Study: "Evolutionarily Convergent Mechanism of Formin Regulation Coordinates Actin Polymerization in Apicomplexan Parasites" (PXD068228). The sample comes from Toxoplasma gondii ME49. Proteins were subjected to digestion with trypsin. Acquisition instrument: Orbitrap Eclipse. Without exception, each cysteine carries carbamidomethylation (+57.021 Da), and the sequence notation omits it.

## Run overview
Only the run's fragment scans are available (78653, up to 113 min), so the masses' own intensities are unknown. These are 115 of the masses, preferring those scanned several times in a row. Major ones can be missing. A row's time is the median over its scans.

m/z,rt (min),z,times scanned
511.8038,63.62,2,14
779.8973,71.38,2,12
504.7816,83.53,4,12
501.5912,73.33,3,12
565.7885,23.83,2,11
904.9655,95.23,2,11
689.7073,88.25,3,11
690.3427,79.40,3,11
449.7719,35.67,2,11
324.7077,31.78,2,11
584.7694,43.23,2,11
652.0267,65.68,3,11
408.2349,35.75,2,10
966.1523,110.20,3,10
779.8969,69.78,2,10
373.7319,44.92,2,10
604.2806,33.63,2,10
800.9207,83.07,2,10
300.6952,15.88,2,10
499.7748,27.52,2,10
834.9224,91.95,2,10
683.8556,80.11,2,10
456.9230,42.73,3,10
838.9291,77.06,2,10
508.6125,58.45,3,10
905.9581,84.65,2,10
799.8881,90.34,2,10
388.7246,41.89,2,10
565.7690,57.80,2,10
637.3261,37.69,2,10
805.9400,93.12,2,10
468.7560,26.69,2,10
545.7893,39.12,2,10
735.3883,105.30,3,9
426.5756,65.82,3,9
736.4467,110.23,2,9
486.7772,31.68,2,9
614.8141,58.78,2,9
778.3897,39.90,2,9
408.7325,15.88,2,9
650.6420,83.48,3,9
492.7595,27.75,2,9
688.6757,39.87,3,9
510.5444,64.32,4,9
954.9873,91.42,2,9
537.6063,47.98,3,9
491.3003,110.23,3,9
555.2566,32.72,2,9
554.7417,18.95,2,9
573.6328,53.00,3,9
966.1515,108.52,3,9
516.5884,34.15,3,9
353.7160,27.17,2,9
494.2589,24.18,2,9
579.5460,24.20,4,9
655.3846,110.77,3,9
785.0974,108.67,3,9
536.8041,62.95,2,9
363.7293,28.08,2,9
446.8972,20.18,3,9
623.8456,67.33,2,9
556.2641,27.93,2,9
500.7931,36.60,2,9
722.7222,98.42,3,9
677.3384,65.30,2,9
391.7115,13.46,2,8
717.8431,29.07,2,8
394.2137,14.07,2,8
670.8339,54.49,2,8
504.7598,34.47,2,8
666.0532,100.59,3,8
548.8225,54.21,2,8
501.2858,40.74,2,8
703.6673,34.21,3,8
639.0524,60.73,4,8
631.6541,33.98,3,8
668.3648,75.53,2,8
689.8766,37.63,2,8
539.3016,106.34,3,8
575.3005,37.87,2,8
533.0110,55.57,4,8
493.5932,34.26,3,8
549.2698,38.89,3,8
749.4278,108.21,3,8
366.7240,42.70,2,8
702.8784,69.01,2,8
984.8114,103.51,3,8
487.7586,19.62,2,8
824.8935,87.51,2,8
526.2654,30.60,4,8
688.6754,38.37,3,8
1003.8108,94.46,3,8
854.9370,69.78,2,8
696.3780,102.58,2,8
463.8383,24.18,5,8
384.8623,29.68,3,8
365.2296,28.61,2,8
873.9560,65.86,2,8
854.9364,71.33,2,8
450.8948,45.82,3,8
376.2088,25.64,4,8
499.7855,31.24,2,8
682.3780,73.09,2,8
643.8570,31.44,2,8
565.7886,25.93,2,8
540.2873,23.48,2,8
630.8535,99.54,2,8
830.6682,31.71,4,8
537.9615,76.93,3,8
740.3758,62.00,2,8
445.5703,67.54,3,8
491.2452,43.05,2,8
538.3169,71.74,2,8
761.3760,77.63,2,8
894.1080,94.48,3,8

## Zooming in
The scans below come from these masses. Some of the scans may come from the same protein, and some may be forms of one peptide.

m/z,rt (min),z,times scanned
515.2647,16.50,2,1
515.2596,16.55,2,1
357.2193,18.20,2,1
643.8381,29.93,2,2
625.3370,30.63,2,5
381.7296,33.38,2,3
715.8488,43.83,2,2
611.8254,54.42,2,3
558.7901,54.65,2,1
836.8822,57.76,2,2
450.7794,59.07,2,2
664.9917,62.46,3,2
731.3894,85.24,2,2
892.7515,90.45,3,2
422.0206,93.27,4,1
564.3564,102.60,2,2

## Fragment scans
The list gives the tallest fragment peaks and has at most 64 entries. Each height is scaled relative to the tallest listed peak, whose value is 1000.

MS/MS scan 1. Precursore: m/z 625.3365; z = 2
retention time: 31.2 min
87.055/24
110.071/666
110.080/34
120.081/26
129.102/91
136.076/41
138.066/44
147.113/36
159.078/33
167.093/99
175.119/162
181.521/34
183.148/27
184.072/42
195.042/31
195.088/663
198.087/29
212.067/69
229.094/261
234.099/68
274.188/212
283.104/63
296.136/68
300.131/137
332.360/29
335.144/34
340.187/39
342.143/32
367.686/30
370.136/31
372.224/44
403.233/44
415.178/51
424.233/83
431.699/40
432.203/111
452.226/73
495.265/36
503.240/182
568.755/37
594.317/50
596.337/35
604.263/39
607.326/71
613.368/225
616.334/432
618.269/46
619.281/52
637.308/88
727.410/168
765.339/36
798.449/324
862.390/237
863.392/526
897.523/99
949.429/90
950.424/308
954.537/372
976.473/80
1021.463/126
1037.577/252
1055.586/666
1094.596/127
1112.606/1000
Hits:
1. HGTGVANPLEVR (prob. 0.99)
Peak assignments:
87.055/24 = immonium N
110.071/666 = immonium H
110.080/34 = unassigned
120.081/26 = unassigned
129.102/91 = unassigned
136.076/41 = unassigned
138.066/44 = unassigned
147.113/36 = unassigned
159.078/33 = int. GT
167.093/99 = a2+
175.119/162 = y1+
181.521/34 = unassigned
183.148/27 = unassigned
184.072/42 = unassigned
195.042/31 = unassigned
195.088/663 = b2+
198.087/29 = unassigned
212.067/69 = unassigned
229.094/261 = unassigned
234.099/68 = unassigned
274.188/212 = y2+
283.104/63 = unassigned
296.136/68 = b3+
300.131/137 = unassigned
332.360/29 = unassigned
335.144/34 = b4-H2O+
340.187/39 = int. PLE
342.143/32 = unassigned
367.686/30 = b8++
370.136/31 = unassigned
372.224/44 = unassigned
403.233/44 = y3+
415.178/51 = unassigned
424.233/83 = a5+
431.699/40 = unassigned
432.203/111 = unassigned
452.226/73 = b5+
495.265/36 = unassigned
503.240/182 = unassigned
568.755/37 = unassigned
594.317/50 = unassigned
596.337/35 = y5-NH3+
604.263/39 = unassigned
607.326/71 = unassigned
613.368/225 = y5+
616.334/432 = prec-H2O++
618.269/46 = unassigned
619.281/52 = unassigned
637.308/88 = b7+
727.410/168 = y6+
765.339/36 = unassigned
798.449/324 = y7+
862.390/237 = unassigned
863.392/526 = unassigned
897.523/99 = y8+
949.429/90 = unassigned
950.424/308 = unassigned
954.537/372 = y9+
976.473/80 = unassigned
1021.463/126 = unassigned
1037.577/252 = y10-H2O+
1055.586/666 = y10+
1094.596/127 = y11-H2O+
1112.606/1000 = y11+

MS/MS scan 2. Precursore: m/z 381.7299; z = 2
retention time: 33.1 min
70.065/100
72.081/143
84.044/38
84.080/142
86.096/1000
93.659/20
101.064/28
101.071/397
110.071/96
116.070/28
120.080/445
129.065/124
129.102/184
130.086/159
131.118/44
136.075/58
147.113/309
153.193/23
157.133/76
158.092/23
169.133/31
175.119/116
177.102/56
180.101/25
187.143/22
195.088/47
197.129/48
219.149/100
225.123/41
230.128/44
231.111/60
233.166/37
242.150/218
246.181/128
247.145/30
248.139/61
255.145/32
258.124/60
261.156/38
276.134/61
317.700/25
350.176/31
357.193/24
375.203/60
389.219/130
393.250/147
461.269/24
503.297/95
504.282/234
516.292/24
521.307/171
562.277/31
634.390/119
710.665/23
Hits:
1. GAIQFVK (prob. 0.98)
Peak assignments:
70.065/100 = unassigned
72.081/143 = immonium V
84.044/38 = immonium Q-NH3
84.080/142 = immonium K-NH3
86.096/1000 = immonium L/I
93.659/20 = unassigned
101.064/28 = unassigned
101.071/397 = a2+
110.071/96 = unassigned
116.070/28 = unassigned
120.080/445 = immonium F
129.065/124 = b2+
129.102/184 = y1-H2O+
130.086/159 = y1-NH3+
131.118/44 = unassigned
136.075/58 = unassigned
147.113/309 = y1+
153.193/23 = unassigned
157.133/76 = unassigned
158.092/23 = unassigned
169.133/31 = unassigned
175.119/116 = unassigned
177.102/56 = unassigned
180.101/25 = unassigned
187.143/22 = unassigned
195.088/47 = unassigned
197.129/48 = unassigned
219.149/100 = int. FV-CO
225.123/41 = unassigned
230.128/44 = unassigned
231.111/60 = unassigned
233.166/37 = unassigned
242.150/218 = b3+
246.181/128 = y2+
247.145/30 = int. FV
248.139/61 = int. QF-CO
255.145/32 = unassigned
258.124/60 = unassigned
261.156/38 = y4++
276.134/61 = int. QF
317.700/25 = y5++
350.176/31 = unassigned
357.193/24 = unassigned
375.203/60 = int. QFV
389.219/130 = int. IQF
393.250/147 = y3+
461.269/24 = unassigned
503.297/95 = y4-H2O+
504.282/234 = y4-NH3+
516.292/24 = unassigned
521.307/171 = y4+
562.277/31 = unassigned
634.390/119 = y5+
710.665/23 = unassigned

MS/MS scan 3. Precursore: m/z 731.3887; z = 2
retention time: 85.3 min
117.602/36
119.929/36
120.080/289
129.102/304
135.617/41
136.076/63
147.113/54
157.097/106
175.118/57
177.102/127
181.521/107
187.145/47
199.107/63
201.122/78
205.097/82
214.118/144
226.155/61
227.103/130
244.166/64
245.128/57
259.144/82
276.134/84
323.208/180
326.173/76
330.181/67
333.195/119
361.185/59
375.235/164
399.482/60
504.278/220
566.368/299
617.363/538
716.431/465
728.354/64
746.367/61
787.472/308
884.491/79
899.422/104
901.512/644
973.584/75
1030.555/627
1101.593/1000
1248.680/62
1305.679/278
Hits:
1. GVGFAENAVLESLR (prob. 0.99)
Peak assignments:
117.602/36 = unassigned
119.929/36 = unassigned
120.080/289 = immonium F
129.102/304 = a2+
135.617/41 = unassigned
136.076/63 = unassigned
147.113/54 = unassigned
157.097/106 = b2+
175.118/57 = y1+
177.102/127 = int. GF-CO
181.521/107 = unassigned
187.145/47 = unassigned
199.107/63 = unassigned
201.122/78 = int. SL
205.097/82 = int. GF
214.118/144 = b3+
226.155/61 = unassigned
227.103/130 = unassigned
244.166/64 = unassigned
245.128/57 = unassigned
259.144/82 = unassigned
276.134/84 = int. GFA
323.208/180 = unassigned
326.173/76 = unassigned
330.181/67 = unassigned
333.195/119 = a4+
361.185/59 = b4+
375.235/164 = y3+
399.482/60 = unassigned
504.278/220 = y4+
566.368/299 = unassigned
617.363/538 = y5+
716.431/465 = y6+
728.354/64 = unassigned
746.367/61 = unassigned
787.472/308 = y7+
884.491/79 = y8-NH3+
899.422/104 = unassigned
901.512/644 = y8+
973.584/75 = unassigned
1030.555/627 = y9+
1101.593/1000 = y10+
1248.680/62 = unassigned
1305.679/278 = y12+

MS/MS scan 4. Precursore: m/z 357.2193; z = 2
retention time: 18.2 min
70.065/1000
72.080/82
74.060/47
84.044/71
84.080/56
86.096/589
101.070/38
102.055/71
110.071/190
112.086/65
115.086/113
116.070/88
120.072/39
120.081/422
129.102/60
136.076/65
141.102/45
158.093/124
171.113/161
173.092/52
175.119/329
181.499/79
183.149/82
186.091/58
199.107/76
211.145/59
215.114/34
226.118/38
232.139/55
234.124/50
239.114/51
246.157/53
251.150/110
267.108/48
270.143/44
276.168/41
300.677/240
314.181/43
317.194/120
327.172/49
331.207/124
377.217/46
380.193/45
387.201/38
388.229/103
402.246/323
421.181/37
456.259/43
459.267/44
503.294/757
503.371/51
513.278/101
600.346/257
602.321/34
Hits:
1. LPTAVGR (prob. 0.99)
Peak assignments:
70.065/1000 = immonium P
72.080/82 = immonium V
74.060/47 = immonium T
84.044/71 = unassigned
84.080/56 = unassigned
86.096/589 = immonium L/I
101.070/38 = unassigned
102.055/71 = unassigned
110.071/190 = unassigned
112.086/65 = immonium R-NH3
115.086/113 = unassigned
116.070/88 = unassigned
120.072/39 = unassigned
120.081/422 = unassigned
129.102/60 = unassigned
136.076/65 = unassigned
141.102/45 = unassigned
158.093/124 = y1-NH3+
171.113/161 = int. AV
173.092/52 = int. TA
175.119/329 = y1+
181.499/79 = unassigned
183.149/82 = a2+
186.091/58 = unassigned
199.107/76 = int. PT
211.145/59 = b2+
215.114/34 = y2-NH3+
226.118/38 = unassigned
232.139/55 = y2+
234.124/50 = unassigned
239.114/51 = unassigned
246.157/53 = unassigned
251.150/110 = unassigned
267.108/48 = unassigned
270.143/44 = int. PTA
276.168/41 = unassigned
300.677/240 = y6++
314.181/43 = y3-NH3+
317.194/120 = unassigned
327.172/49 = unassigned
331.207/124 = y3+
377.217/46 = unassigned
380.193/45 = unassigned
387.201/38 = unassigned
388.229/103 = unassigned
402.246/323 = y4+
421.181/37 = unassigned
456.259/43 = unassigned
459.267/44 = unassigned
503.294/757 = y5+
503.371/51 = unassigned
513.278/101 = unassigned
600.346/257 = y6+
602.321/34 = unassigned

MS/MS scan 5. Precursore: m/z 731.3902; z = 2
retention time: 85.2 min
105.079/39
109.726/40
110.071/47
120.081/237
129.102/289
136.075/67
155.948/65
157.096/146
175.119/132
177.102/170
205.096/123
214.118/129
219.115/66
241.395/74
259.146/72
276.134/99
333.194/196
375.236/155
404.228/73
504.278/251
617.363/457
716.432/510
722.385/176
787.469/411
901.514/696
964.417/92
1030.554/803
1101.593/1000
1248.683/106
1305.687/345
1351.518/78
Same precursor as scan 3 and at about the same time. Recurring here: scan 3's y4+, y5+, y6+, y7+, y8+, y9+, y10+ and y12+.
Hits:
1. GVGFAENAVLESLR (prob. 0.99)
Peak assignments:
105.079/39 = unassigned
109.726/40 = unassigned
110.071/47 = unassigned
120.081/237 = immonium F
129.102/289 = a2+
136.075/67 = unassigned
155.948/65 = unassigned
157.096/146 = b2+
175.119/132 = y1+
177.102/170 = int. GF-CO
205.096/123 = int. GF
214.118/129 = b3+
219.115/66 = int. FA
241.395/74 = unassigned
259.146/72 = unassigned
276.134/99 = int. GFA
333.194/196 = unassigned
375.236/155 = y3+
404.228/73 = unassigned
504.278/251 = y4+
617.363/457 = y5+
716.432/510 = y6+
722.385/176 = prec-H2O++
787.469/411 = y7+
901.514/696 = y8+
964.417/92 = unassigned
1030.554/803 = y9+
1101.593/1000 = y10+
1248.683/106 = unassigned
1305.687/345 = y12+
1351.518/78 = unassigned

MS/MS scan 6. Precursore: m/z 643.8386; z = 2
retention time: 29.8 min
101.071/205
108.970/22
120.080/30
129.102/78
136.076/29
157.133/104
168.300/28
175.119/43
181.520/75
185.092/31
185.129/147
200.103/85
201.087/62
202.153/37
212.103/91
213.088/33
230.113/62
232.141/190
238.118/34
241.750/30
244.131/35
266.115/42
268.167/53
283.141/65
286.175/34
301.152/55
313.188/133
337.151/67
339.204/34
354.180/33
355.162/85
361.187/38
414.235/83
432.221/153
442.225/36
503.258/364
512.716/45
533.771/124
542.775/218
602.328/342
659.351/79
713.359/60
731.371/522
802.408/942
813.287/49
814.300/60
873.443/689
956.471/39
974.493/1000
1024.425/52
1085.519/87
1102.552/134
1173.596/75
Hits:
1. LAQTAAEVAAEGR (prob. 0.99)
Peak assignments:
101.071/205 = immonium Q
108.970/22 = unassigned
120.080/30 = unassigned
129.102/78 = unassigned
136.076/29 = unassigned
157.133/104 = a2+
168.300/28 = unassigned
175.119/43 = y1+
181.520/75 = unassigned
185.092/31 = unassigned
185.129/147 = b2+
200.103/85 = int. AQ
201.087/62 = int. AE
202.153/37 = unassigned
212.103/91 = int. QT-H2O
213.088/33 = unassigned
230.113/62 = int. QT
232.141/190 = y2+
238.118/34 = unassigned
241.750/30 = unassigned
244.131/35 = int. TAA
266.115/42 = unassigned
268.167/53 = unassigned
283.141/65 = int. AQT-H2O
286.175/34 = unassigned
301.152/55 = int. AQT
313.188/133 = b3+
337.151/67 = unassigned
339.204/34 = unassigned
354.180/33 = unassigned
355.162/85 = unassigned
361.187/38 = y3+
414.235/83 = b4+
432.221/153 = y4+
442.225/36 = unassigned
503.258/364 = y5+
512.716/45 = unassigned
533.771/124 = unassigned
542.775/218 = y11-H2O++
602.328/342 = y6+
659.351/79 = unassigned
713.359/60 = y7-H2O+
731.371/522 = y7+
802.408/942 = y8+
813.287/49 = unassigned
814.300/60 = unassigned
873.443/689 = y9+
956.471/39 = unassigned
974.493/1000 = y10+
1024.425/52 = unassigned
1085.519/87 = y11-NH3+
1102.552/134 = y11+
1173.596/75 = y12+

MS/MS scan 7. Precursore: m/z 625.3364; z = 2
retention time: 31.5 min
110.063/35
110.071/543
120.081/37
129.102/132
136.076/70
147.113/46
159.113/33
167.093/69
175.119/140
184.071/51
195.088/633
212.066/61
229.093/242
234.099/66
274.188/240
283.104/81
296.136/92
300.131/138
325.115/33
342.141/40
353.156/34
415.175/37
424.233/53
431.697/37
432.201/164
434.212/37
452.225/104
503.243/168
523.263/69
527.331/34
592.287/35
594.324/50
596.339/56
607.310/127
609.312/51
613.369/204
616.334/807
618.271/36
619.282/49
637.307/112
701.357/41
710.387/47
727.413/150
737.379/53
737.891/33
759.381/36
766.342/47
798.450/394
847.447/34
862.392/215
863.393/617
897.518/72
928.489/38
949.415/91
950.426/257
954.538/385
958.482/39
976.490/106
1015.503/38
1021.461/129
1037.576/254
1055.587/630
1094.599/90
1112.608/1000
Same precursor as scan 1 and at about the same time. The peaks in common include that scan's y2+, y5+, y6+, y7+, y8+, y9+, y10+ and y11+.
Hits:
1. HGTGVANPLEVR (prob. 0.99)
Peak assignments:
110.063/35 = unassigned
110.071/543 = immonium H
120.081/37 = unassigned
129.102/132 = unassigned
136.076/70 = unassigned
147.113/46 = unassigned
159.113/33 = unassigned
167.093/69 = a2+
175.119/140 = y1+
184.071/51 = unassigned
195.088/633 = b2+
212.066/61 = unassigned
229.093/242 = unassigned
234.099/66 = unassigned
274.188/240 = y2+
283.104/81 = unassigned
296.136/92 = b3+
300.131/138 = unassigned
325.115/33 = unassigned
342.141/40 = unassigned
353.156/34 = b4+
415.175/37 = unassigned
424.233/53 = a5+
431.697/37 = unassigned
432.201/164 = unassigned
434.212/37 = b5-H2O+
452.225/104 = b5+
503.243/168 = unassigned
523.263/69 = b6+
527.331/34 = unassigned
592.287/35 = unassigned
594.324/50 = unassigned
596.339/56 = y5-NH3+
607.310/127 = unassigned
609.312/51 = a7+
613.369/204 = y5+
616.334/807 = prec-H2O++
618.271/36 = unassigned
619.282/49 = unassigned
637.307/112 = b7+
701.357/41 = unassigned
710.387/47 = y6-NH3+
727.413/150 = y6+
737.379/53 = unassigned
737.891/33 = unassigned
759.381/36 = unassigned
766.342/47 = unassigned
798.450/394 = y7+
847.447/34 = b9+
862.392/215 = unassigned
863.393/617 = unassigned
897.518/72 = y8+
928.489/38 = unassigned
949.415/91 = unassigned
950.426/257 = unassigned
954.538/385 = y9+
958.482/39 = b10-H2O+
976.490/106 = b10+
1015.503/38 = unassigned
1021.461/129 = unassigned
1037.576/254 = y10-H2O+
1055.587/630 = y10+
1094.599/90 = y11-H2O+
1112.608/1000 = y11+

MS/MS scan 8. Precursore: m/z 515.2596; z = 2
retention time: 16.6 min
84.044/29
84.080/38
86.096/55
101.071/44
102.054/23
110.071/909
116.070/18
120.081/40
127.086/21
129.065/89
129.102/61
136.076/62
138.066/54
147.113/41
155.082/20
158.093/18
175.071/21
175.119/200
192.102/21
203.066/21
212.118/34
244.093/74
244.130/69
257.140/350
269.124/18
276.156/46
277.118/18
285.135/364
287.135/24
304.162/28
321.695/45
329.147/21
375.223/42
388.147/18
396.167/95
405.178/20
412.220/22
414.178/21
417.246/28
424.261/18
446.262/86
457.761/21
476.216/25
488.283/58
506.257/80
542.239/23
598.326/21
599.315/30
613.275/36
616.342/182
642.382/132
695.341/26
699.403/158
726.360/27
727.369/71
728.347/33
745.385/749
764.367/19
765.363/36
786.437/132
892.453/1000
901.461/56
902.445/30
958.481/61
Hits:
1. AGDSGPVAVEK (prob. 0.90)
Peak assignments:
84.044/29 = immonium E-H2O
84.080/38 = immonium K-NH3
86.096/55 = unassigned
101.071/44 = a2+
102.054/23 = immonium E
110.071/909 = unassigned
116.070/18 = unassigned
120.081/40 = unassigned
127.086/21 = unassigned
129.065/89 = b2+
129.102/61 = y1-H2O+
136.076/62 = unassigned
138.066/54 = unassigned
147.113/41 = y1+
155.082/20 = unassigned
158.093/18 = unassigned
175.071/21 = unassigned
175.119/200 = unassigned
192.102/21 = unassigned
203.066/21 = unassigned
212.118/34 = unassigned
244.093/74 = b3+
244.130/69 = unassigned
257.140/350 = unassigned
269.124/18 = unassigned
276.156/46 = y2+
277.118/18 = unassigned
285.135/364 = unassigned
287.135/24 = unassigned
304.162/28 = unassigned
321.695/45 = y6++
329.147/21 = unassigned
375.223/42 = y3+
388.147/18 = b5+
396.167/95 = unassigned
405.178/20 = unassigned
412.220/22 = unassigned
414.178/21 = unassigned
417.246/28 = unassigned
424.261/18 = unassigned
446.262/86 = y4+
457.761/21 = unassigned
476.216/25 = unassigned
488.283/58 = unassigned
506.257/80 = prec-H2O++
542.239/23 = unassigned
598.326/21 = unassigned
599.315/30 = unassigned
613.275/36 = unassigned
616.342/182 = unassigned
642.382/132 = y6+
695.341/26 = unassigned
699.403/158 = y7+
726.360/27 = unassigned
727.369/71 = unassigned
728.347/33 = unassigned
745.385/749 = unassigned
764.367/19 = unassigned
765.363/36 = unassigned
786.437/132 = y8+
892.453/1000 = unassigned
901.461/56 = y9+
902.445/30 = unassigned
958.481/61 = y10+

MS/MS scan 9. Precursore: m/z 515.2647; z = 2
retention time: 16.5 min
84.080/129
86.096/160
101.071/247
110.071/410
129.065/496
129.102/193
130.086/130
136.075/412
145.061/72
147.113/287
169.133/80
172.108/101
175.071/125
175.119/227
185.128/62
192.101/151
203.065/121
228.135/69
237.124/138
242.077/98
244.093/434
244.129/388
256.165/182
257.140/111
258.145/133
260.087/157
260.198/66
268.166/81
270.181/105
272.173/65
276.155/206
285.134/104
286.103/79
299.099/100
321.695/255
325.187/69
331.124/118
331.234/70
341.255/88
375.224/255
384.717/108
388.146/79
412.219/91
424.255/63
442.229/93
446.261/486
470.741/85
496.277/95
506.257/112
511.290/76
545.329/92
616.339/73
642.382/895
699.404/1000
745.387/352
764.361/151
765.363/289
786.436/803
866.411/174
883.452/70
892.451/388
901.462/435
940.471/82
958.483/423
The same precursor as scan 8 and at about the same time. Recurring here: that scan's y3+, y4+, y6+, y6++, y7+, y8+, y9+ and y10+.
Hits:
1. AGDSGPVAVEK (prob. 0.99)
Peak assignments:
84.080/129 = immonium K-NH3
86.096/160 = unassigned
101.071/247 = a2+
110.071/410 = unassigned
129.065/496 = b2+
129.102/193 = y1-H2O+
130.086/130 = y1-NH3+
136.075/412 = unassigned
145.061/72 = int. SG
147.113/287 = y1+
169.133/80 = unassigned
172.108/101 = unassigned
175.071/125 = int. DS-CO
175.119/227 = unassigned
185.128/62 = unassigned
192.101/151 = unassigned
203.065/121 = int. DS
228.135/69 = unassigned
237.124/138 = unassigned
242.077/98 = int. GDS-H2O
244.093/434 = b3+
244.129/388 = unassigned
256.165/182 = unassigned
257.140/111 = unassigned
258.145/133 = y2-H2O+
260.087/157 = int. GDS
260.198/66 = unassigned
268.166/81 = int. PVA
270.181/105 = int. VAV
272.173/65 = unassigned
276.155/206 = y2+
285.134/104 = unassigned
286.103/79 = unassigned
299.099/100 = unassigned
321.695/255 = y6++
325.187/69 = int. GPVA
331.124/118 = b4+
331.234/70 = unassigned
341.255/88 = unassigned
375.224/255 = y3+
384.717/108 = y8-H2O++
388.146/79 = b5+
412.219/91 = unassigned
424.255/63 = unassigned
442.229/93 = y9-H2O++
446.261/486 = y4+
470.741/85 = y10-H2O++
496.277/95 = int. PVAVE
506.257/112 = prec-H2O++
511.290/76 = unassigned
545.329/92 = y5+
616.339/73 = unassigned
642.382/895 = y6+
699.404/1000 = y7+
745.387/352 = unassigned
764.361/151 = unassigned
765.363/289 = unassigned
786.436/803 = y8+
866.411/174 = unassigned
883.452/70 = y9-H2O+
892.451/388 = unassigned
901.462/435 = y9+
940.471/82 = y10-H2O+
958.483/423 = y10+

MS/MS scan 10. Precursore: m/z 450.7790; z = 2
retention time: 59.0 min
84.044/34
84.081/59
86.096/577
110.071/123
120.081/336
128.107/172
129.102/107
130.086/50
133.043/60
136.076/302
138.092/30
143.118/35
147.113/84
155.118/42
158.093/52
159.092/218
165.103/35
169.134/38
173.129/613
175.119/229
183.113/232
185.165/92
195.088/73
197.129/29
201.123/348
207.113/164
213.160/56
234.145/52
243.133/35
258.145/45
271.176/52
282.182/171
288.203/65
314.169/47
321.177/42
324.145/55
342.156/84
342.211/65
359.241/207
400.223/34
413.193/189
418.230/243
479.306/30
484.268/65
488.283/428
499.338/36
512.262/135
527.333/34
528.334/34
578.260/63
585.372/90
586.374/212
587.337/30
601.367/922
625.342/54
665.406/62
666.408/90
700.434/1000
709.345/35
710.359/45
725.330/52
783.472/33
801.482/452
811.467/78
Hits:
1. VTVLEALR (prob. 0.99)
Peak assignments:
84.044/34 = immonium E-H2O
84.081/59 = unassigned
86.096/577 = immonium L/I
110.071/123 = unassigned
120.081/336 = unassigned
128.107/172 = unassigned
129.102/107 = unassigned
130.086/50 = unassigned
133.043/60 = unassigned
136.076/302 = unassigned
138.092/30 = unassigned
143.118/35 = unassigned
147.113/84 = unassigned
155.118/42 = unassigned
158.093/52 = y1-NH3+
159.092/218 = unassigned
165.103/35 = unassigned
169.134/38 = unassigned
173.129/613 = a2+
175.119/229 = y1+
183.113/232 = b2-H2O+
185.165/92 = int. VL-CO
195.088/73 = unassigned
197.129/29 = unassigned
201.123/348 = b2+
207.113/164 = unassigned
213.160/56 = int. VL
234.145/52 = unassigned
243.133/35 = int. LE
258.145/45 = unassigned
271.176/52 = y2-NH3+
282.182/171 = b3-H2O+
288.203/65 = y2+
314.169/47 = int. LEA
321.177/42 = unassigned
324.145/55 = unassigned
342.156/84 = unassigned
342.211/65 = y3-NH3+
359.241/207 = y3+
400.223/34 = unassigned
413.193/189 = unassigned
418.230/243 = unassigned
479.306/30 = unassigned
484.268/65 = unassigned
488.283/428 = y4+
499.338/36 = unassigned
512.262/135 = unassigned
527.333/34 = unassigned
528.334/34 = unassigned
578.260/63 = unassigned
585.372/90 = unassigned
586.374/212 = unassigned
587.337/30 = unassigned
601.367/922 = y5+
625.342/54 = unassigned
665.406/62 = unassigned
666.408/90 = unassigned
700.434/1000 = y6+
709.345/35 = unassigned
710.359/45 = unassigned
725.330/52 = unassigned
783.472/33 = y7-H2O+
801.482/452 = y7+
811.467/78 = unassigned
Likely interfering peptide: HGFAVLFCPSSK, charge 3, m/z 450.56; its peaks: 147.11 (y1+), 195.09 (b2+), 234.15 (y2+), 321.18 (y3+), 342.16 (b3+), 413.19 (b4+), 418.23 (y4+), 512.26 (b5+), 578.26 (y5+), 625.34 (b6+), 725.33 (y6+)

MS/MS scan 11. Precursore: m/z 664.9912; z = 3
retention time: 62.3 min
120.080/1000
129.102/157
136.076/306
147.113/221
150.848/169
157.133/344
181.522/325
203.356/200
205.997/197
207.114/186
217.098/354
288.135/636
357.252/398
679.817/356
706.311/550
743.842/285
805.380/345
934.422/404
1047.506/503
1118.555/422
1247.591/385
Hits:
1. FSALAQQEALEVHACYR (prob. 0.90)
Peak assignments:
120.080/1000 = immonium F
129.102/157 = unassigned
136.076/306 = immonium Y
147.113/221 = unassigned
150.848/169 = unassigned
157.133/344 = unassigned
181.522/325 = unassigned
203.356/200 = unassigned
205.997/197 = unassigned
207.114/186 = a2+
217.098/354 = b2-H2O+
288.135/636 = b3-H2O+
357.252/398 = unassigned
679.817/356 = y11-NH3++
706.311/550 = y5+
743.842/285 = y12-NH3++
805.380/345 = y6+
934.422/404 = y7+
1047.506/503 = y8+
1118.555/422 = y9+
1247.591/385 = y10+

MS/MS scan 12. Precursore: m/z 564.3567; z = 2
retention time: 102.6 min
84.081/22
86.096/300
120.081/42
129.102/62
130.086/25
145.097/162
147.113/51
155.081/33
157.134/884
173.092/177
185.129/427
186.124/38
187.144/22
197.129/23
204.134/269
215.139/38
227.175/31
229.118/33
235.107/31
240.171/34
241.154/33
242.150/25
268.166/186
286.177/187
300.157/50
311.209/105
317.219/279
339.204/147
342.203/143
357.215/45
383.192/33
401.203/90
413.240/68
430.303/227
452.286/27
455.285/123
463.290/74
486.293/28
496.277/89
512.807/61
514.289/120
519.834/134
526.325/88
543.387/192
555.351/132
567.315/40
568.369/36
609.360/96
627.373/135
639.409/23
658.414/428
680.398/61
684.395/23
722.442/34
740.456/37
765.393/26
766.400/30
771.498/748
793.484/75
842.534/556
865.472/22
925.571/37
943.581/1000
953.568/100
Hits:
1. ALTALDILLGK (prob. 0.99)
Peak assignments:
84.081/22 = immonium K-NH3
86.096/300 = immonium L/I
120.081/42 = unassigned
129.102/62 = y1-H2O+
130.086/25 = y1-NH3+
145.097/162 = int. TA-CO
147.113/51 = y1+
155.081/33 = int. TA-H2O
157.134/884 = a2+
173.092/177 = int. TA
185.129/427 = b2+
186.124/38 = y2-H2O+
187.144/22 = int. LT-CO
197.129/23 = int. LT-H2O
204.134/269 = y2+
215.139/38 = int. LT
227.175/31 = int. IL
229.118/33 = int. LD
235.107/31 = unassigned
240.171/34 = unassigned
241.154/33 = unassigned
242.150/25 = unassigned
268.166/186 = b3-H2O+
286.177/187 = b3+
300.157/50 = int. ALD
311.209/105 = unassigned
317.219/279 = y3+
339.204/147 = b4-H2O+
342.203/143 = int. LDI
357.215/45 = b4+
383.192/33 = unassigned
401.203/90 = int. TALD
413.240/68 = int. ALDI
430.303/227 = y4+
452.286/27 = b5-H2O+
455.285/123 = int. LDIL
463.290/74 = y9-H2O++
486.293/28 = unassigned
496.277/89 = unassigned
512.807/61 = unassigned
514.289/120 = unassigned
519.834/134 = y10-H2O++
526.325/88 = unassigned
543.387/192 = y5+
555.351/132 = prec-H2O++
567.315/40 = b6-H2O+
568.369/36 = unassigned
609.360/96 = unassigned
627.373/135 = unassigned
639.409/23 = unassigned
658.414/428 = y6+
680.398/61 = b7-H2O+
684.395/23 = unassigned
722.442/34 = unassigned
740.456/37 = unassigned
765.393/26 = unassigned
766.400/30 = unassigned
771.498/748 = y7+
793.484/75 = b8-H2O+
842.534/556 = y8+
865.472/22 = unassigned
925.571/37 = y9-H2O+
943.581/1000 = y9+
953.568/100 = unassigned

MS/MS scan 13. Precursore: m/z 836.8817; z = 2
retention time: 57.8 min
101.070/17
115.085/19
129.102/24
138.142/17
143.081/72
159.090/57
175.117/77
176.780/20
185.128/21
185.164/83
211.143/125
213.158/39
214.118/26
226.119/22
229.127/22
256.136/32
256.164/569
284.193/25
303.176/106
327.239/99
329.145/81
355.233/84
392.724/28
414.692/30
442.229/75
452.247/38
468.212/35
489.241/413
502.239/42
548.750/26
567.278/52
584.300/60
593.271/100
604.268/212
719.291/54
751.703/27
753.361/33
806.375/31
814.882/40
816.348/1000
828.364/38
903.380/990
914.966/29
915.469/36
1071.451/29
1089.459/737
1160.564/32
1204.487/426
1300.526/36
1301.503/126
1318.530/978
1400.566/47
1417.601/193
Hits:
1. AALVNDWSPDDGEGAR (prob. 0.99)
Peak assignments:
101.070/17 = unassigned
115.085/19 = a2+
129.102/24 = unassigned
138.142/17 = unassigned
143.081/72 = b2+
159.090/57 = immonium W
175.117/77 = y1+
176.780/20 = unassigned
185.128/21 = int. AL
185.164/83 = int. LV-CO
211.143/125 = unassigned
213.158/39 = int. LV
214.118/26 = int. VN
226.119/22 = unassigned
229.127/22 = y2-NH3+
256.136/32 = unassigned
256.164/569 = b3+
284.193/25 = unassigned
303.176/106 = y3+
327.239/99 = a4+
329.145/81 = int. VND
355.233/84 = b4+
392.724/28 = unassigned
414.692/30 = unassigned
442.229/75 = int. LVND
452.247/38 = b5-NH3+
468.212/35 = unassigned
489.241/413 = y5+
502.239/42 = unassigned
548.750/26 = unassigned
567.278/52 = b6-NH3+
584.300/60 = b6+
593.271/100 = unassigned
604.268/212 = y6+
719.291/54 = y7+
751.703/27 = unassigned
753.361/33 = b7-NH3+
806.375/31 = unassigned
814.882/40 = unassigned
816.348/1000 = y8+
828.364/38 = prec-NH3++
903.380/990 = y9+
914.966/29 = unassigned
915.469/36 = unassigned
1071.451/29 = y10-H2O+
1089.459/737 = y10+
1160.564/32 = unassigned
1204.487/426 = y11+
1300.526/36 = y12-H2O+
1301.503/126 = y12-NH3+
1318.530/978 = y12+
1400.566/47 = y13-NH3+
1417.601/193 = y13+

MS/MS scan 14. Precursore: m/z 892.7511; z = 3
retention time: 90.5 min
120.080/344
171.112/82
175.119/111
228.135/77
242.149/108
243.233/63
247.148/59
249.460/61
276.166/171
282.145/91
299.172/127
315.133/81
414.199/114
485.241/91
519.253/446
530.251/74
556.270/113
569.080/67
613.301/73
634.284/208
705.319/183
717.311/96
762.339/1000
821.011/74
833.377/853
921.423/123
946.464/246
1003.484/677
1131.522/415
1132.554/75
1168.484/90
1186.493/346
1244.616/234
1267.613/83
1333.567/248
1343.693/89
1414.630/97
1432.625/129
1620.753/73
Hits:
1. VADGAAAGAEDEEFVLQGLAGADGGETR (prob. 0.99)
Peak assignments:
120.080/344 = immonium F
171.112/82 = b2+
175.119/111 = y1+
228.135/77 = unassigned
242.149/108 = int. LQ
243.233/63 = unassigned
247.148/59 = unassigned
249.460/61 = unassigned
276.166/171 = y2+
282.145/91 = unassigned
299.172/127 = int. LQG
315.133/81 = int. ADGA
414.199/114 = b5+
485.241/91 = b6+
519.253/446 = y5+
530.251/74 = unassigned
556.270/113 = b7+
569.080/67 = unassigned
613.301/73 = b8+
634.284/208 = y6+
705.319/183 = y7+
717.311/96 = unassigned
762.339/1000 = y8+
821.011/74 = unassigned
833.377/853 = y9+
921.423/123 = unassigned
946.464/246 = y10+
1003.484/677 = y11+
1131.522/415 = y12+
1132.554/75 = unassigned
1168.484/90 = b13-H2O+
1186.493/346 = b13+
1244.616/234 = y13+
1267.613/83 = unassigned
1333.567/248 = b14+
1343.693/89 = y14+
1414.630/97 = b15-H2O+
1432.625/129 = b15+
1620.753/73 = unassigned

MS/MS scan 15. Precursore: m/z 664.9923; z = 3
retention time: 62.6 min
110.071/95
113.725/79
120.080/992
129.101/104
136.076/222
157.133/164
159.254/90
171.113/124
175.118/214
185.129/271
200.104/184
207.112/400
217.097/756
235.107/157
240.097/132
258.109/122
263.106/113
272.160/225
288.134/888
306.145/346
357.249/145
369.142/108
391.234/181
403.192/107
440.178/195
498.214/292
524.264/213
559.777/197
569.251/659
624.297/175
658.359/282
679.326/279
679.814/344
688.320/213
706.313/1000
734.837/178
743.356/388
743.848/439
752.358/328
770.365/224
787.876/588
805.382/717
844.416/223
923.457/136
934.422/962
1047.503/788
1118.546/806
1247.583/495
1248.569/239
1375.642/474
Same precursor as scan 11 and at about the same time. Recurring here: scan 11's y5+, y6+, y7+, y8+, y9+ and y10+.
Hits:
1. FSALAQQEALEVHACYR (prob. 0.99)
Peak assignments:
110.071/95 = immonium H
113.725/79 = unassigned
120.080/992 = immonium F
129.101/104 = unassigned
136.076/222 = immonium Y
157.133/164 = int. AL-CO
159.254/90 = unassigned
171.113/124 = unassigned
175.118/214 = y1+
185.129/271 = int. AL
200.104/184 = int. AQ
207.112/400 = a2+
217.097/756 = b2-H2O+
235.107/157 = b2+
240.097/132 = int. QE-H2O
258.109/122 = int. QE
263.106/113 = unassigned
272.160/225 = int. SAL
288.134/888 = b3-H2O+
306.145/346 = b3+
357.249/145 = unassigned
369.142/108 = unassigned
391.234/181 = unassigned
403.192/107 = y6++
440.178/195 = unassigned
498.214/292 = y3+
524.264/213 = y8++
559.777/197 = y9++
569.251/659 = y4+
624.297/175 = y10++
658.359/282 = unassigned
679.326/279 = y11-H2O++
679.814/344 = y11-NH3++
688.320/213 = y11++
706.313/1000 = y5+
734.837/178 = unassigned
743.356/388 = y12-H2O++
743.848/439 = y12-NH3++
752.358/328 = y12++
770.365/224 = unassigned
787.876/588 = y13++
805.382/717 = y6+
844.416/223 = y14++
923.457/136 = y16++
934.422/962 = y7+
1047.503/788 = y8+
1118.546/806 = y9+
1247.583/495 = y10+
1248.569/239 = unassigned
1375.642/474 = y11+

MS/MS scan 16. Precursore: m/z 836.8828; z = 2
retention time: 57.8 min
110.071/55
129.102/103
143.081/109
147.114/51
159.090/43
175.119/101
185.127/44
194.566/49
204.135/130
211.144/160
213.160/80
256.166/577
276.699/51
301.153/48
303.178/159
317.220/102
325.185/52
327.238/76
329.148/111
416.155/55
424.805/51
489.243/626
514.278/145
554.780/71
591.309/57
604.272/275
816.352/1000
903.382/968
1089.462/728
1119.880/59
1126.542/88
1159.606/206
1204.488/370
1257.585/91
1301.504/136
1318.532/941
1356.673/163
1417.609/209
Same precursor as scan 13 and at about the same time. The peaks in common include that scan's y5+, y6+, y8+, y9+, y10+, y11+, y12+ and y13+.
Hits:
1. AALVNDWSPDDGEGAR (prob. 0.99)
Peak assignments:
110.071/55 = unassigned
129.102/103 = unassigned
143.081/109 = b2+
147.114/51 = unassigned
159.090/43 = immonium W
175.119/101 = y1+
185.127/44 = int. AL
194.566/49 = unassigned
204.135/130 = unassigned
211.144/160 = unassigned
213.160/80 = int. LV
256.166/577 = b3+
276.699/51 = unassigned
301.153/48 = unassigned
303.178/159 = y3+
317.220/102 = unassigned
325.185/52 = unassigned
327.238/76 = unassigned
329.148/111 = int. VND
416.155/55 = int. NDW
424.805/51 = unassigned
489.243/626 = y5+
514.278/145 = unassigned
554.780/71 = unassigned
591.309/57 = unassigned
604.272/275 = y6+
816.352/1000 = y8+
903.382/968 = y9+
1089.462/728 = y10+
1119.880/59 = unassigned
1126.542/88 = unassigned
1159.606/206 = unassigned
1204.488/370 = y11+
1257.585/91 = unassigned
1301.504/136 = y12-NH3+
1318.532/941 = y12+
1356.673/163 = unassigned
1417.609/209 = y13+

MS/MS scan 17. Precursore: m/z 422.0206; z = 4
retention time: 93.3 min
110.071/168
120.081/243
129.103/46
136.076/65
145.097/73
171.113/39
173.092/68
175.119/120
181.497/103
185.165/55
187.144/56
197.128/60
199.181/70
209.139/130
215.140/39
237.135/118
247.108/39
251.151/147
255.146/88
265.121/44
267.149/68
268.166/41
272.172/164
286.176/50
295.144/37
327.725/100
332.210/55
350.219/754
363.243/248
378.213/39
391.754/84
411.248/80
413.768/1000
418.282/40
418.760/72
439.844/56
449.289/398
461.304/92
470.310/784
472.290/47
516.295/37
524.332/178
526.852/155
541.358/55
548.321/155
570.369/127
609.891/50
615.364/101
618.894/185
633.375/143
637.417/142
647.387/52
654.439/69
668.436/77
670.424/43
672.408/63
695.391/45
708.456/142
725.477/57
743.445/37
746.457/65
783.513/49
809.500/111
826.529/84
Hits:
1. VLHVPSLLTALLRPR (prob. 0.99)
Peak assignments:
110.071/168 = immonium H
120.081/243 = unassigned
129.103/46 = unassigned
136.076/65 = unassigned
145.097/73 = int. TA-CO
171.113/39 = unassigned
173.092/68 = int. TA
175.119/120 = y1+
181.497/103 = unassigned
185.165/55 = a2+
187.144/56 = int. LT-CO
197.128/60 = int. VP
199.181/70 = unassigned
209.139/130 = int. HV-CO
215.140/39 = int. LT
237.135/118 = int. HV
247.108/39 = unassigned
251.151/147 = int. LH
255.146/88 = y2-NH3+
265.121/44 = unassigned
267.149/68 = unassigned
268.166/41 = int. LTA-H2O
272.172/164 = y2+
286.176/50 = int. LTA
295.144/37 = unassigned
327.725/100 = y5++
332.210/55 = b3-H2O+
350.219/754 = b3+
363.243/248 = y6++
378.213/39 = unassigned
391.754/84 = unassigned
411.248/80 = y3-NH3+
413.768/1000 = y7++
418.282/40 = unassigned
418.760/72 = unassigned
439.844/56 = unassigned
449.289/398 = b4+
461.304/92 = y8-H2O++
470.310/784 = y8++
472.290/47 = unassigned
516.295/37 = unassigned
524.332/178 = y4-NH3+
526.852/155 = y9++
541.358/55 = y4+
548.321/155 = unassigned
570.369/127 = y10++
609.891/50 = y11-H2O++
615.364/101 = b6-H2O+
618.894/185 = y11++
633.375/143 = b6+
637.417/142 = y5-NH3+
647.387/52 = unassigned
654.439/69 = y5+
668.436/77 = y12++
670.424/43 = unassigned
672.408/63 = unassigned
695.391/45 = unassigned
708.456/142 = y6-NH3+
725.477/57 = y6+
743.445/37 = unassigned
746.457/65 = b7+
783.513/49 = unassigned
809.500/111 = y7-NH3+
826.529/84 = y7+

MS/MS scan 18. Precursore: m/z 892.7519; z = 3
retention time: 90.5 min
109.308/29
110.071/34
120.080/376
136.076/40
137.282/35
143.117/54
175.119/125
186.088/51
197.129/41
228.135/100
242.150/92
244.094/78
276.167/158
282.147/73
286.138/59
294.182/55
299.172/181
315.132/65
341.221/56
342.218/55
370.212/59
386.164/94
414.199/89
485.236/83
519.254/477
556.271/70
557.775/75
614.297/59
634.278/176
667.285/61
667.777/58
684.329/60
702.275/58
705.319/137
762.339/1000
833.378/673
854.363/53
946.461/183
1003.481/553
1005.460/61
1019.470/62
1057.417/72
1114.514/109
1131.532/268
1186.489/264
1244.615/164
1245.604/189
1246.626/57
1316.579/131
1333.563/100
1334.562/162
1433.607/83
The same precursor as scan 14 and at about the same time. The peaks in common include scan 14's y6+, y7+, y8+, y9+, y10+, y11+, y12+ and y13+.
Hits:
1. VADGAAAGAEDEEFVLQGLAGADGGETR (prob. 0.99)
Peak assignments:
109.308/29 = unassigned
110.071/34 = unassigned
120.080/376 = immonium F
136.076/40 = unassigned
137.282/35 = unassigned
143.117/54 = a2+
175.119/125 = y1+
186.088/51 = int. QG
197.129/41 = unassigned
228.135/100 = unassigned
242.150/92 = int. LQ
244.094/78 = int. ADG
276.167/158 = y2+
282.147/73 = unassigned
286.138/59 = b3+
294.182/55 = unassigned
299.172/181 = int. LQG
315.132/65 = int. ADGA
341.221/56 = int. VLQ
342.218/55 = unassigned
370.212/59 = unassigned
386.164/94 = unassigned
414.199/89 = b5+
485.236/83 = b6+
519.254/477 = y5+
556.271/70 = b7+
557.775/75 = unassigned
614.297/59 = y13-NH3++
634.278/176 = y6+
667.285/61 = unassigned
667.777/58 = unassigned
684.329/60 = b9+
702.275/58 = unassigned
705.319/137 = y7+
762.339/1000 = y8+
833.378/673 = y9+
854.363/53 = unassigned
946.461/183 = y10+
1003.481/553 = y11+
1005.460/61 = unassigned
1019.470/62 = unassigned
1057.417/72 = unassigned
1114.514/109 = y12-NH3+
1131.532/268 = y12+
1186.489/264 = b13+
1244.615/164 = y13+
1245.604/189 = unassigned
1246.626/57 = unassigned
1316.579/131 = unassigned
1333.563/100 = b14+
1334.562/162 = b14+ M+1
1433.607/83 = unassigned

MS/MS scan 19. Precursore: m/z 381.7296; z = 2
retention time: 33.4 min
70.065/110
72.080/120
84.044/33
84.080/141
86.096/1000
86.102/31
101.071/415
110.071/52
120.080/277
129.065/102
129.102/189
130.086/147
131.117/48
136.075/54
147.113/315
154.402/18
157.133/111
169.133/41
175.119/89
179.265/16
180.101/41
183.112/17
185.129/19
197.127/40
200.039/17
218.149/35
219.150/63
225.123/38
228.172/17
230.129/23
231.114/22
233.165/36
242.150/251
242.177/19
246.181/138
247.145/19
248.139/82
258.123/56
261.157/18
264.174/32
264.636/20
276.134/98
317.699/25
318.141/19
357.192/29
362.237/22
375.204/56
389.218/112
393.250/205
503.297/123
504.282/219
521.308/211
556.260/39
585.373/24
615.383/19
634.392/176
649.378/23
Same precursor as scan 2 and at about the same time. Recurring here: that scan's b3+, y1+, y2+, y3+, y4+, y4++, y5+ and y5++.
Hits:
1. GAIQFVK (prob. 0.98)
Peak assignments:
70.065/110 = unassigned
72.080/120 = immonium V
84.044/33 = immonium Q-NH3
84.080/141 = immonium K-NH3
86.096/1000 = immonium L/I
86.102/31 = unassigned
101.071/415 = a2+
110.071/52 = unassigned
120.080/277 = immonium F
129.065/102 = b2+
129.102/189 = y1-H2O+
130.086/147 = y1-NH3+
131.117/48 = unassigned
136.075/54 = unassigned
147.113/315 = y1+
154.402/18 = unassigned
157.133/111 = int. AI-CO
169.133/41 = unassigned
175.119/89 = unassigned
179.265/16 = unassigned
180.101/41 = unassigned
183.112/17 = unassigned
185.129/19 = int. AI
197.127/40 = unassigned
200.039/17 = unassigned
218.149/35 = unassigned
219.150/63 = int. FV-CO
225.123/38 = unassigned
228.172/17 = y2-H2O+
230.129/23 = unassigned
231.114/22 = unassigned
233.165/36 = unassigned
242.150/251 = b3+
242.177/19 = unassigned
246.181/138 = y2+
247.145/19 = int. FV
248.139/82 = int. QF-CO
258.123/56 = unassigned
261.157/18 = y4++
264.174/32 = unassigned
264.636/20 = unassigned
276.134/98 = int. QF
317.699/25 = y5++
318.141/19 = unassigned
357.192/29 = unassigned
362.237/22 = unassigned
375.204/56 = int. QFV
389.218/112 = int. IQF
393.250/205 = y3+
503.297/123 = y4-H2O+
504.282/219 = y4-NH3+
521.308/211 = y4+
556.260/39 = unassigned
585.373/24 = unassigned
615.383/19 = unassigned
634.392/176 = y5+
649.378/23 = unassigned

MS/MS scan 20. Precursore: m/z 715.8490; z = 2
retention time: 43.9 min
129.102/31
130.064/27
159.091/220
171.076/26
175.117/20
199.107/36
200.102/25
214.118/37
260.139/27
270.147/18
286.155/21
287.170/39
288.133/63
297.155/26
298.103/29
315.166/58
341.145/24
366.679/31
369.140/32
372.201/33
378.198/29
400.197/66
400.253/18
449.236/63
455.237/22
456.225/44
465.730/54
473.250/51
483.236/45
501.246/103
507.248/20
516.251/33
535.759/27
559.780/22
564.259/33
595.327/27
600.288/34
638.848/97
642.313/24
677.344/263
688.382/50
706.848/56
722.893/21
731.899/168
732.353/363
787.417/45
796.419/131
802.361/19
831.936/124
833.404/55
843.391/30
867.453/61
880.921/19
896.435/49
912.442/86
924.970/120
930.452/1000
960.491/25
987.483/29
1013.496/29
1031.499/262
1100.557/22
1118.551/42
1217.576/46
Hits:
1. GGVWTPTPADASGSK (prob. 0.99)
Peak assignments:
129.102/31 = y1-H2O+
130.064/27 = unassigned
159.091/220 = immonium W
171.076/26 = unassigned
175.117/20 = unassigned
199.107/36 = int. TP
200.102/25 = unassigned
214.118/37 = b3+
260.139/27 = int. WT-CO
270.147/18 = unassigned
286.155/21 = int. VW
287.170/39 = unassigned
288.133/63 = int. WT
297.155/26 = unassigned
298.103/29 = unassigned
315.166/58 = unassigned
341.145/24 = unassigned
366.679/31 = y8++
369.140/32 = unassigned
372.201/33 = a4+
378.198/29 = y4+
400.197/66 = b4+
400.253/18 = unassigned
449.236/63 = y5+
455.237/22 = unassigned
456.225/44 = unassigned
465.730/54 = y10++
473.250/51 = a5+
483.236/45 = b5-H2O+
501.246/103 = b5+
507.248/20 = y11-H2O++
516.251/33 = y11++
535.759/27 = unassigned
559.780/22 = unassigned
564.259/33 = y6+
595.327/27 = unassigned
600.288/34 = y12-H2O++
638.848/97 = unassigned
642.313/24 = unassigned
677.344/263 = unassigned
688.382/50 = unassigned
706.848/56 = prec-H2O++
722.893/21 = unassigned
731.899/168 = unassigned
732.353/363 = y8+
787.417/45 = unassigned
796.419/131 = unassigned
802.361/19 = unassigned
831.936/124 = unassigned
833.404/55 = y9+
843.391/30 = unassigned
867.453/61 = unassigned
880.921/19 = unassigned
896.435/49 = unassigned
912.442/86 = y10-H2O+
924.970/120 = unassigned
930.452/1000 = y10+
960.491/25 = unassigned
987.483/29 = unassigned
1013.496/29 = y11-H2O+
1031.499/262 = y11+
1100.557/22 = unassigned
1118.551/42 = unassigned
1217.576/46 = y12+

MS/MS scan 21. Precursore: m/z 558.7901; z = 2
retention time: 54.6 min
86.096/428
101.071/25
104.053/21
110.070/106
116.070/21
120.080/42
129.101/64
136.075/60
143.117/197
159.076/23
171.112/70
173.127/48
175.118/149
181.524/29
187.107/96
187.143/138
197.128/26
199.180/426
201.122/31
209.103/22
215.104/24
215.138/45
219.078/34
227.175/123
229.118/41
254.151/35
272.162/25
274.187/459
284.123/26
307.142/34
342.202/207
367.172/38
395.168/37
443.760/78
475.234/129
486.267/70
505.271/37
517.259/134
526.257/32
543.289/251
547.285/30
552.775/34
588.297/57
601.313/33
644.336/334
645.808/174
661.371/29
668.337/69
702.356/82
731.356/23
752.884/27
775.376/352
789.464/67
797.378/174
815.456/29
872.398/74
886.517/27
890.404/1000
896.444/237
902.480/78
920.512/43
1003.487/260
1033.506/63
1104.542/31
Hits:
1. ILDMTGPDVR (prob. 0.99)
Peak assignments:
86.096/428 = immonium L/I
101.071/25 = unassigned
104.053/21 = immonium M
110.070/106 = unassigned
116.070/21 = unassigned
120.080/42 = unassigned
129.101/64 = unassigned
136.075/60 = unassigned
143.117/197 = unassigned
159.076/23 = int. TG
171.112/70 = unassigned
173.127/48 = unassigned
175.118/149 = y1+
181.524/29 = unassigned
187.107/96 = int. DV-CO
187.143/138 = unassigned
197.128/26 = unassigned
199.180/426 = a2+
201.122/31 = int. LD-CO
209.103/22 = unassigned
215.104/24 = int. DV
215.138/45 = unassigned
219.078/34 = unassigned
227.175/123 = b2+
229.118/41 = int. LD
254.151/35 = unassigned
272.162/25 = unassigned
274.187/459 = y2+
284.123/26 = unassigned
307.142/34 = unassigned
342.202/207 = b3+
367.172/38 = unassigned
395.168/37 = unassigned
443.760/78 = unassigned
475.234/129 = unassigned
486.267/70 = y4+
505.271/37 = unassigned
517.259/134 = unassigned
526.257/32 = y5-NH3+
543.289/251 = y5+
547.285/30 = unassigned
552.775/34 = unassigned
588.297/57 = unassigned
601.313/33 = unassigned
644.336/334 = y6+
645.808/174 = unassigned
661.371/29 = unassigned
668.337/69 = unassigned
702.356/82 = unassigned
731.356/23 = unassigned
752.884/27 = unassigned
775.376/352 = y7+
789.464/67 = unassigned
797.378/174 = unassigned
815.456/29 = unassigned
872.398/74 = y8-H2O+
886.517/27 = unassigned
890.404/1000 = y8+
896.444/237 = unassigned
902.480/78 = unassigned
920.512/43 = unassigned
1003.487/260 = y9+
1033.506/63 = unassigned
1104.542/31 = unassigned

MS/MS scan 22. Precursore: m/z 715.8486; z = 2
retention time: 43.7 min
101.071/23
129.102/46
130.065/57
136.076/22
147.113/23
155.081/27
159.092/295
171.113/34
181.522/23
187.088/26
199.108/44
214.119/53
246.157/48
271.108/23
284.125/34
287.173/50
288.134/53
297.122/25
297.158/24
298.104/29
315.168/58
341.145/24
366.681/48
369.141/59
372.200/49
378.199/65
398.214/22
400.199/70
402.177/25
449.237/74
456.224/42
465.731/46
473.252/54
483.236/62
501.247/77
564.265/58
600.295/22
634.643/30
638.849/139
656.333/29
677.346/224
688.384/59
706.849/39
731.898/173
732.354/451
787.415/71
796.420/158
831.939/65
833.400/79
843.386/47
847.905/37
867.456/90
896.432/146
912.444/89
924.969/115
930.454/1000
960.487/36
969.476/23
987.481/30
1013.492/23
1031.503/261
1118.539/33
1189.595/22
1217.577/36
The same precursor as scan 20 and at about the same time. Recurring here: scan 20's y6+, y8+, y8++, y9+, y10+, y10++, y11+ and y12+.
Hits:
1. GGVWTPTPADASGSK (prob. 0.99)
Peak assignments:
101.071/23 = unassigned
129.102/46 = y1-H2O+
130.065/57 = unassigned
136.076/22 = unassigned
147.113/23 = y1+
155.081/27 = unassigned
159.092/295 = immonium W
171.113/34 = int. TP-CO
181.522/23 = unassigned
187.088/26 = unassigned
199.108/44 = int. TP
214.119/53 = b3+
246.157/48 = unassigned
271.108/23 = unassigned
284.125/34 = int. PAD
287.173/50 = unassigned
288.134/53 = int. WT
297.122/25 = unassigned
297.158/24 = unassigned
298.104/29 = unassigned
315.168/58 = unassigned
341.145/24 = unassigned
366.681/48 = y8++
369.141/59 = unassigned
372.200/49 = unassigned
378.199/65 = y4+
398.214/22 = unassigned
400.199/70 = b4+
402.177/25 = unassigned
449.237/74 = y5+
456.224/42 = unassigned
465.731/46 = y10++
473.252/54 = a5+
483.236/62 = b5-H2O+
501.247/77 = b5+
564.265/58 = y6+
600.295/22 = y12-H2O++
634.643/30 = unassigned
638.849/139 = unassigned
656.333/29 = unassigned
677.346/224 = unassigned
688.384/59 = unassigned
706.849/39 = prec-H2O++
731.898/173 = unassigned
732.354/451 = y8+
787.415/71 = unassigned
796.420/158 = unassigned
831.939/65 = unassigned
833.400/79 = y9+
843.386/47 = unassigned
847.905/37 = unassigned
867.456/90 = unassigned
896.432/146 = unassigned
912.444/89 = y10-H2O+
924.969/115 = unassigned
930.454/1000 = y10+
960.487/36 = unassigned
969.476/23 = unassigned
987.481/30 = unassigned
1013.492/23 = y11-H2O+
1031.503/261 = y11+
1118.539/33 = unassigned
1189.595/22 = unassigned
1217.577/36 = y12+

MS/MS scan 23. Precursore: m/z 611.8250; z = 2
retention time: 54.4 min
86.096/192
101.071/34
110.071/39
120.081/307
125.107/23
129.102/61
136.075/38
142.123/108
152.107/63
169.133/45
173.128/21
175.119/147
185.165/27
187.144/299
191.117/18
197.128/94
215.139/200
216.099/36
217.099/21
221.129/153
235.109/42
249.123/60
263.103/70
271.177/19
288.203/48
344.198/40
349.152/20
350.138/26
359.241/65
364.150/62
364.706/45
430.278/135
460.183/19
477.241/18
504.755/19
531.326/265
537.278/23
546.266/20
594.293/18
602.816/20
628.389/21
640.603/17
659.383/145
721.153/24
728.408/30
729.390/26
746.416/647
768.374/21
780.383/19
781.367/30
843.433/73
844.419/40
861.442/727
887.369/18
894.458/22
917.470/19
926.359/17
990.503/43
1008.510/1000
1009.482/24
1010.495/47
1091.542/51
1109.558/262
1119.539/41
Hits:
1. LTFDSQTAALR (prob. 0.99)
Peak assignments:
86.096/192 = immonium L/I
101.071/34 = immonium Q
110.071/39 = unassigned
120.081/307 = immonium F
125.107/23 = unassigned
129.102/61 = unassigned
136.075/38 = unassigned
142.123/108 = unassigned
152.107/63 = unassigned
169.133/45 = unassigned
173.128/21 = unassigned
175.119/147 = y1+
185.165/27 = unassigned
187.144/299 = a2+
191.117/18 = unassigned
197.128/94 = b2-H2O+
215.139/200 = b2+
216.099/36 = int. SQ
217.099/21 = unassigned
221.129/153 = int. TF-CO
235.109/42 = int. FD-CO
249.123/60 = int. TF
263.103/70 = int. FD
271.177/19 = y2-NH3+
288.203/48 = y2+
344.198/40 = b3-H2O+
349.152/20 = unassigned
350.138/26 = unassigned
359.241/65 = y3+
364.150/62 = int. TFD
364.706/45 = y7-H2O++
430.278/135 = y4+
460.183/19 = unassigned
477.241/18 = unassigned
504.755/19 = y9++
531.326/265 = y5+
537.278/23 = unassigned
546.266/20 = unassigned
594.293/18 = unassigned
602.816/20 = prec-H2O++
628.389/21 = unassigned
640.603/17 = unassigned
659.383/145 = y6+
721.153/24 = unassigned
728.408/30 = y7-H2O+
729.390/26 = y7-NH3+
746.416/647 = y7+
768.374/21 = unassigned
780.383/19 = unassigned
781.367/30 = unassigned
843.433/73 = y8-H2O+
844.419/40 = y8-NH3+
861.442/727 = y8+
887.369/18 = unassigned
894.458/22 = unassigned
917.470/19 = unassigned
926.359/17 = unassigned
990.503/43 = y9-H2O+
1008.510/1000 = y9+
1009.482/24 = unassigned
1010.495/47 = unassigned
1091.542/51 = y10-H2O+
1109.558/262 = y10+
1119.539/41 = unassigned

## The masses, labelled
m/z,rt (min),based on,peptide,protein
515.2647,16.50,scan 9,AGDSGPVAVEK,G-patch domain-containing protein (A0A125YSI1)
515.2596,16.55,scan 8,AGDSGPVAVEK,G-patch domain-containing protein (A0A125YSI1)
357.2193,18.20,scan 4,LPTAVGR,G-patch domain-containing protein (A0A125YSI1)
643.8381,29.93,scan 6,LAQTAAEVAAEGR,G-patch domain-containing protein (A0A125YSI1)
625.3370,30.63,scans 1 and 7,HGTGVANPLEVR,G-patch domain-containing protein (A0A125YSI1)
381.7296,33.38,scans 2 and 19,GAIQFVK,G-patch domain-containing protein (A0A125YSI1)
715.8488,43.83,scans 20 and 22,GGVWTPTPADASGSK,G-patch domain-containing protein (A0A125YSI1)
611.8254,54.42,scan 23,LTFDSQTAALR,G-patch domain-containing protein (A0A125YSI1)
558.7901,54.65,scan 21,ILDMTGPDVR,G-patch domain-containing protein (A0A125YSI1)
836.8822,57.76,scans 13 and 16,AALVNDWSPDDGEGAR,G-patch domain-containing protein (A0A125YSI1)
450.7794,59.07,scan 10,VTVLEALR,G-patch domain-containing protein (A0A125YSI1)
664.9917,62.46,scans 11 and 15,FSALAQQEALEVHACYR,G-patch domain-containing protein (A0A125YSI1)
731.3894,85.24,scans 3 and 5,GVGFAENAVLESLR,G-patch domain-containing protein (A0A125YSI1)
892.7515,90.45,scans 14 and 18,VADGAAAGAEDEEFVLQGLAGADGGETR,G-patch domain-containing protein (A0A125YSI1)
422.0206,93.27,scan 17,VLHVPSLLTALLRPR,G-patch domain-containing protein (A0A125YSI1)
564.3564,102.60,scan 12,ALTALDILLGK,G-patch domain-containing protein (A0A125YSI1)

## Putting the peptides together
- Scans 1, 2, 3, 4, 5, 6, 7, 8, 9, 10, 11, 12, 13, 14, 15, 16, 17, 18, 19, 20, 21, 22 and 23: 15 peptides of G-patch domain-containing protein (TGME49_233080, A0A125YSI1). These scans cover residues 57-78, 221-231, 263-274, 297-307, 337-349, 366-375, 393-420, 492-505, 771-785, 835-841, 846-862, 919-929 and 955-978 of its 1415 residues.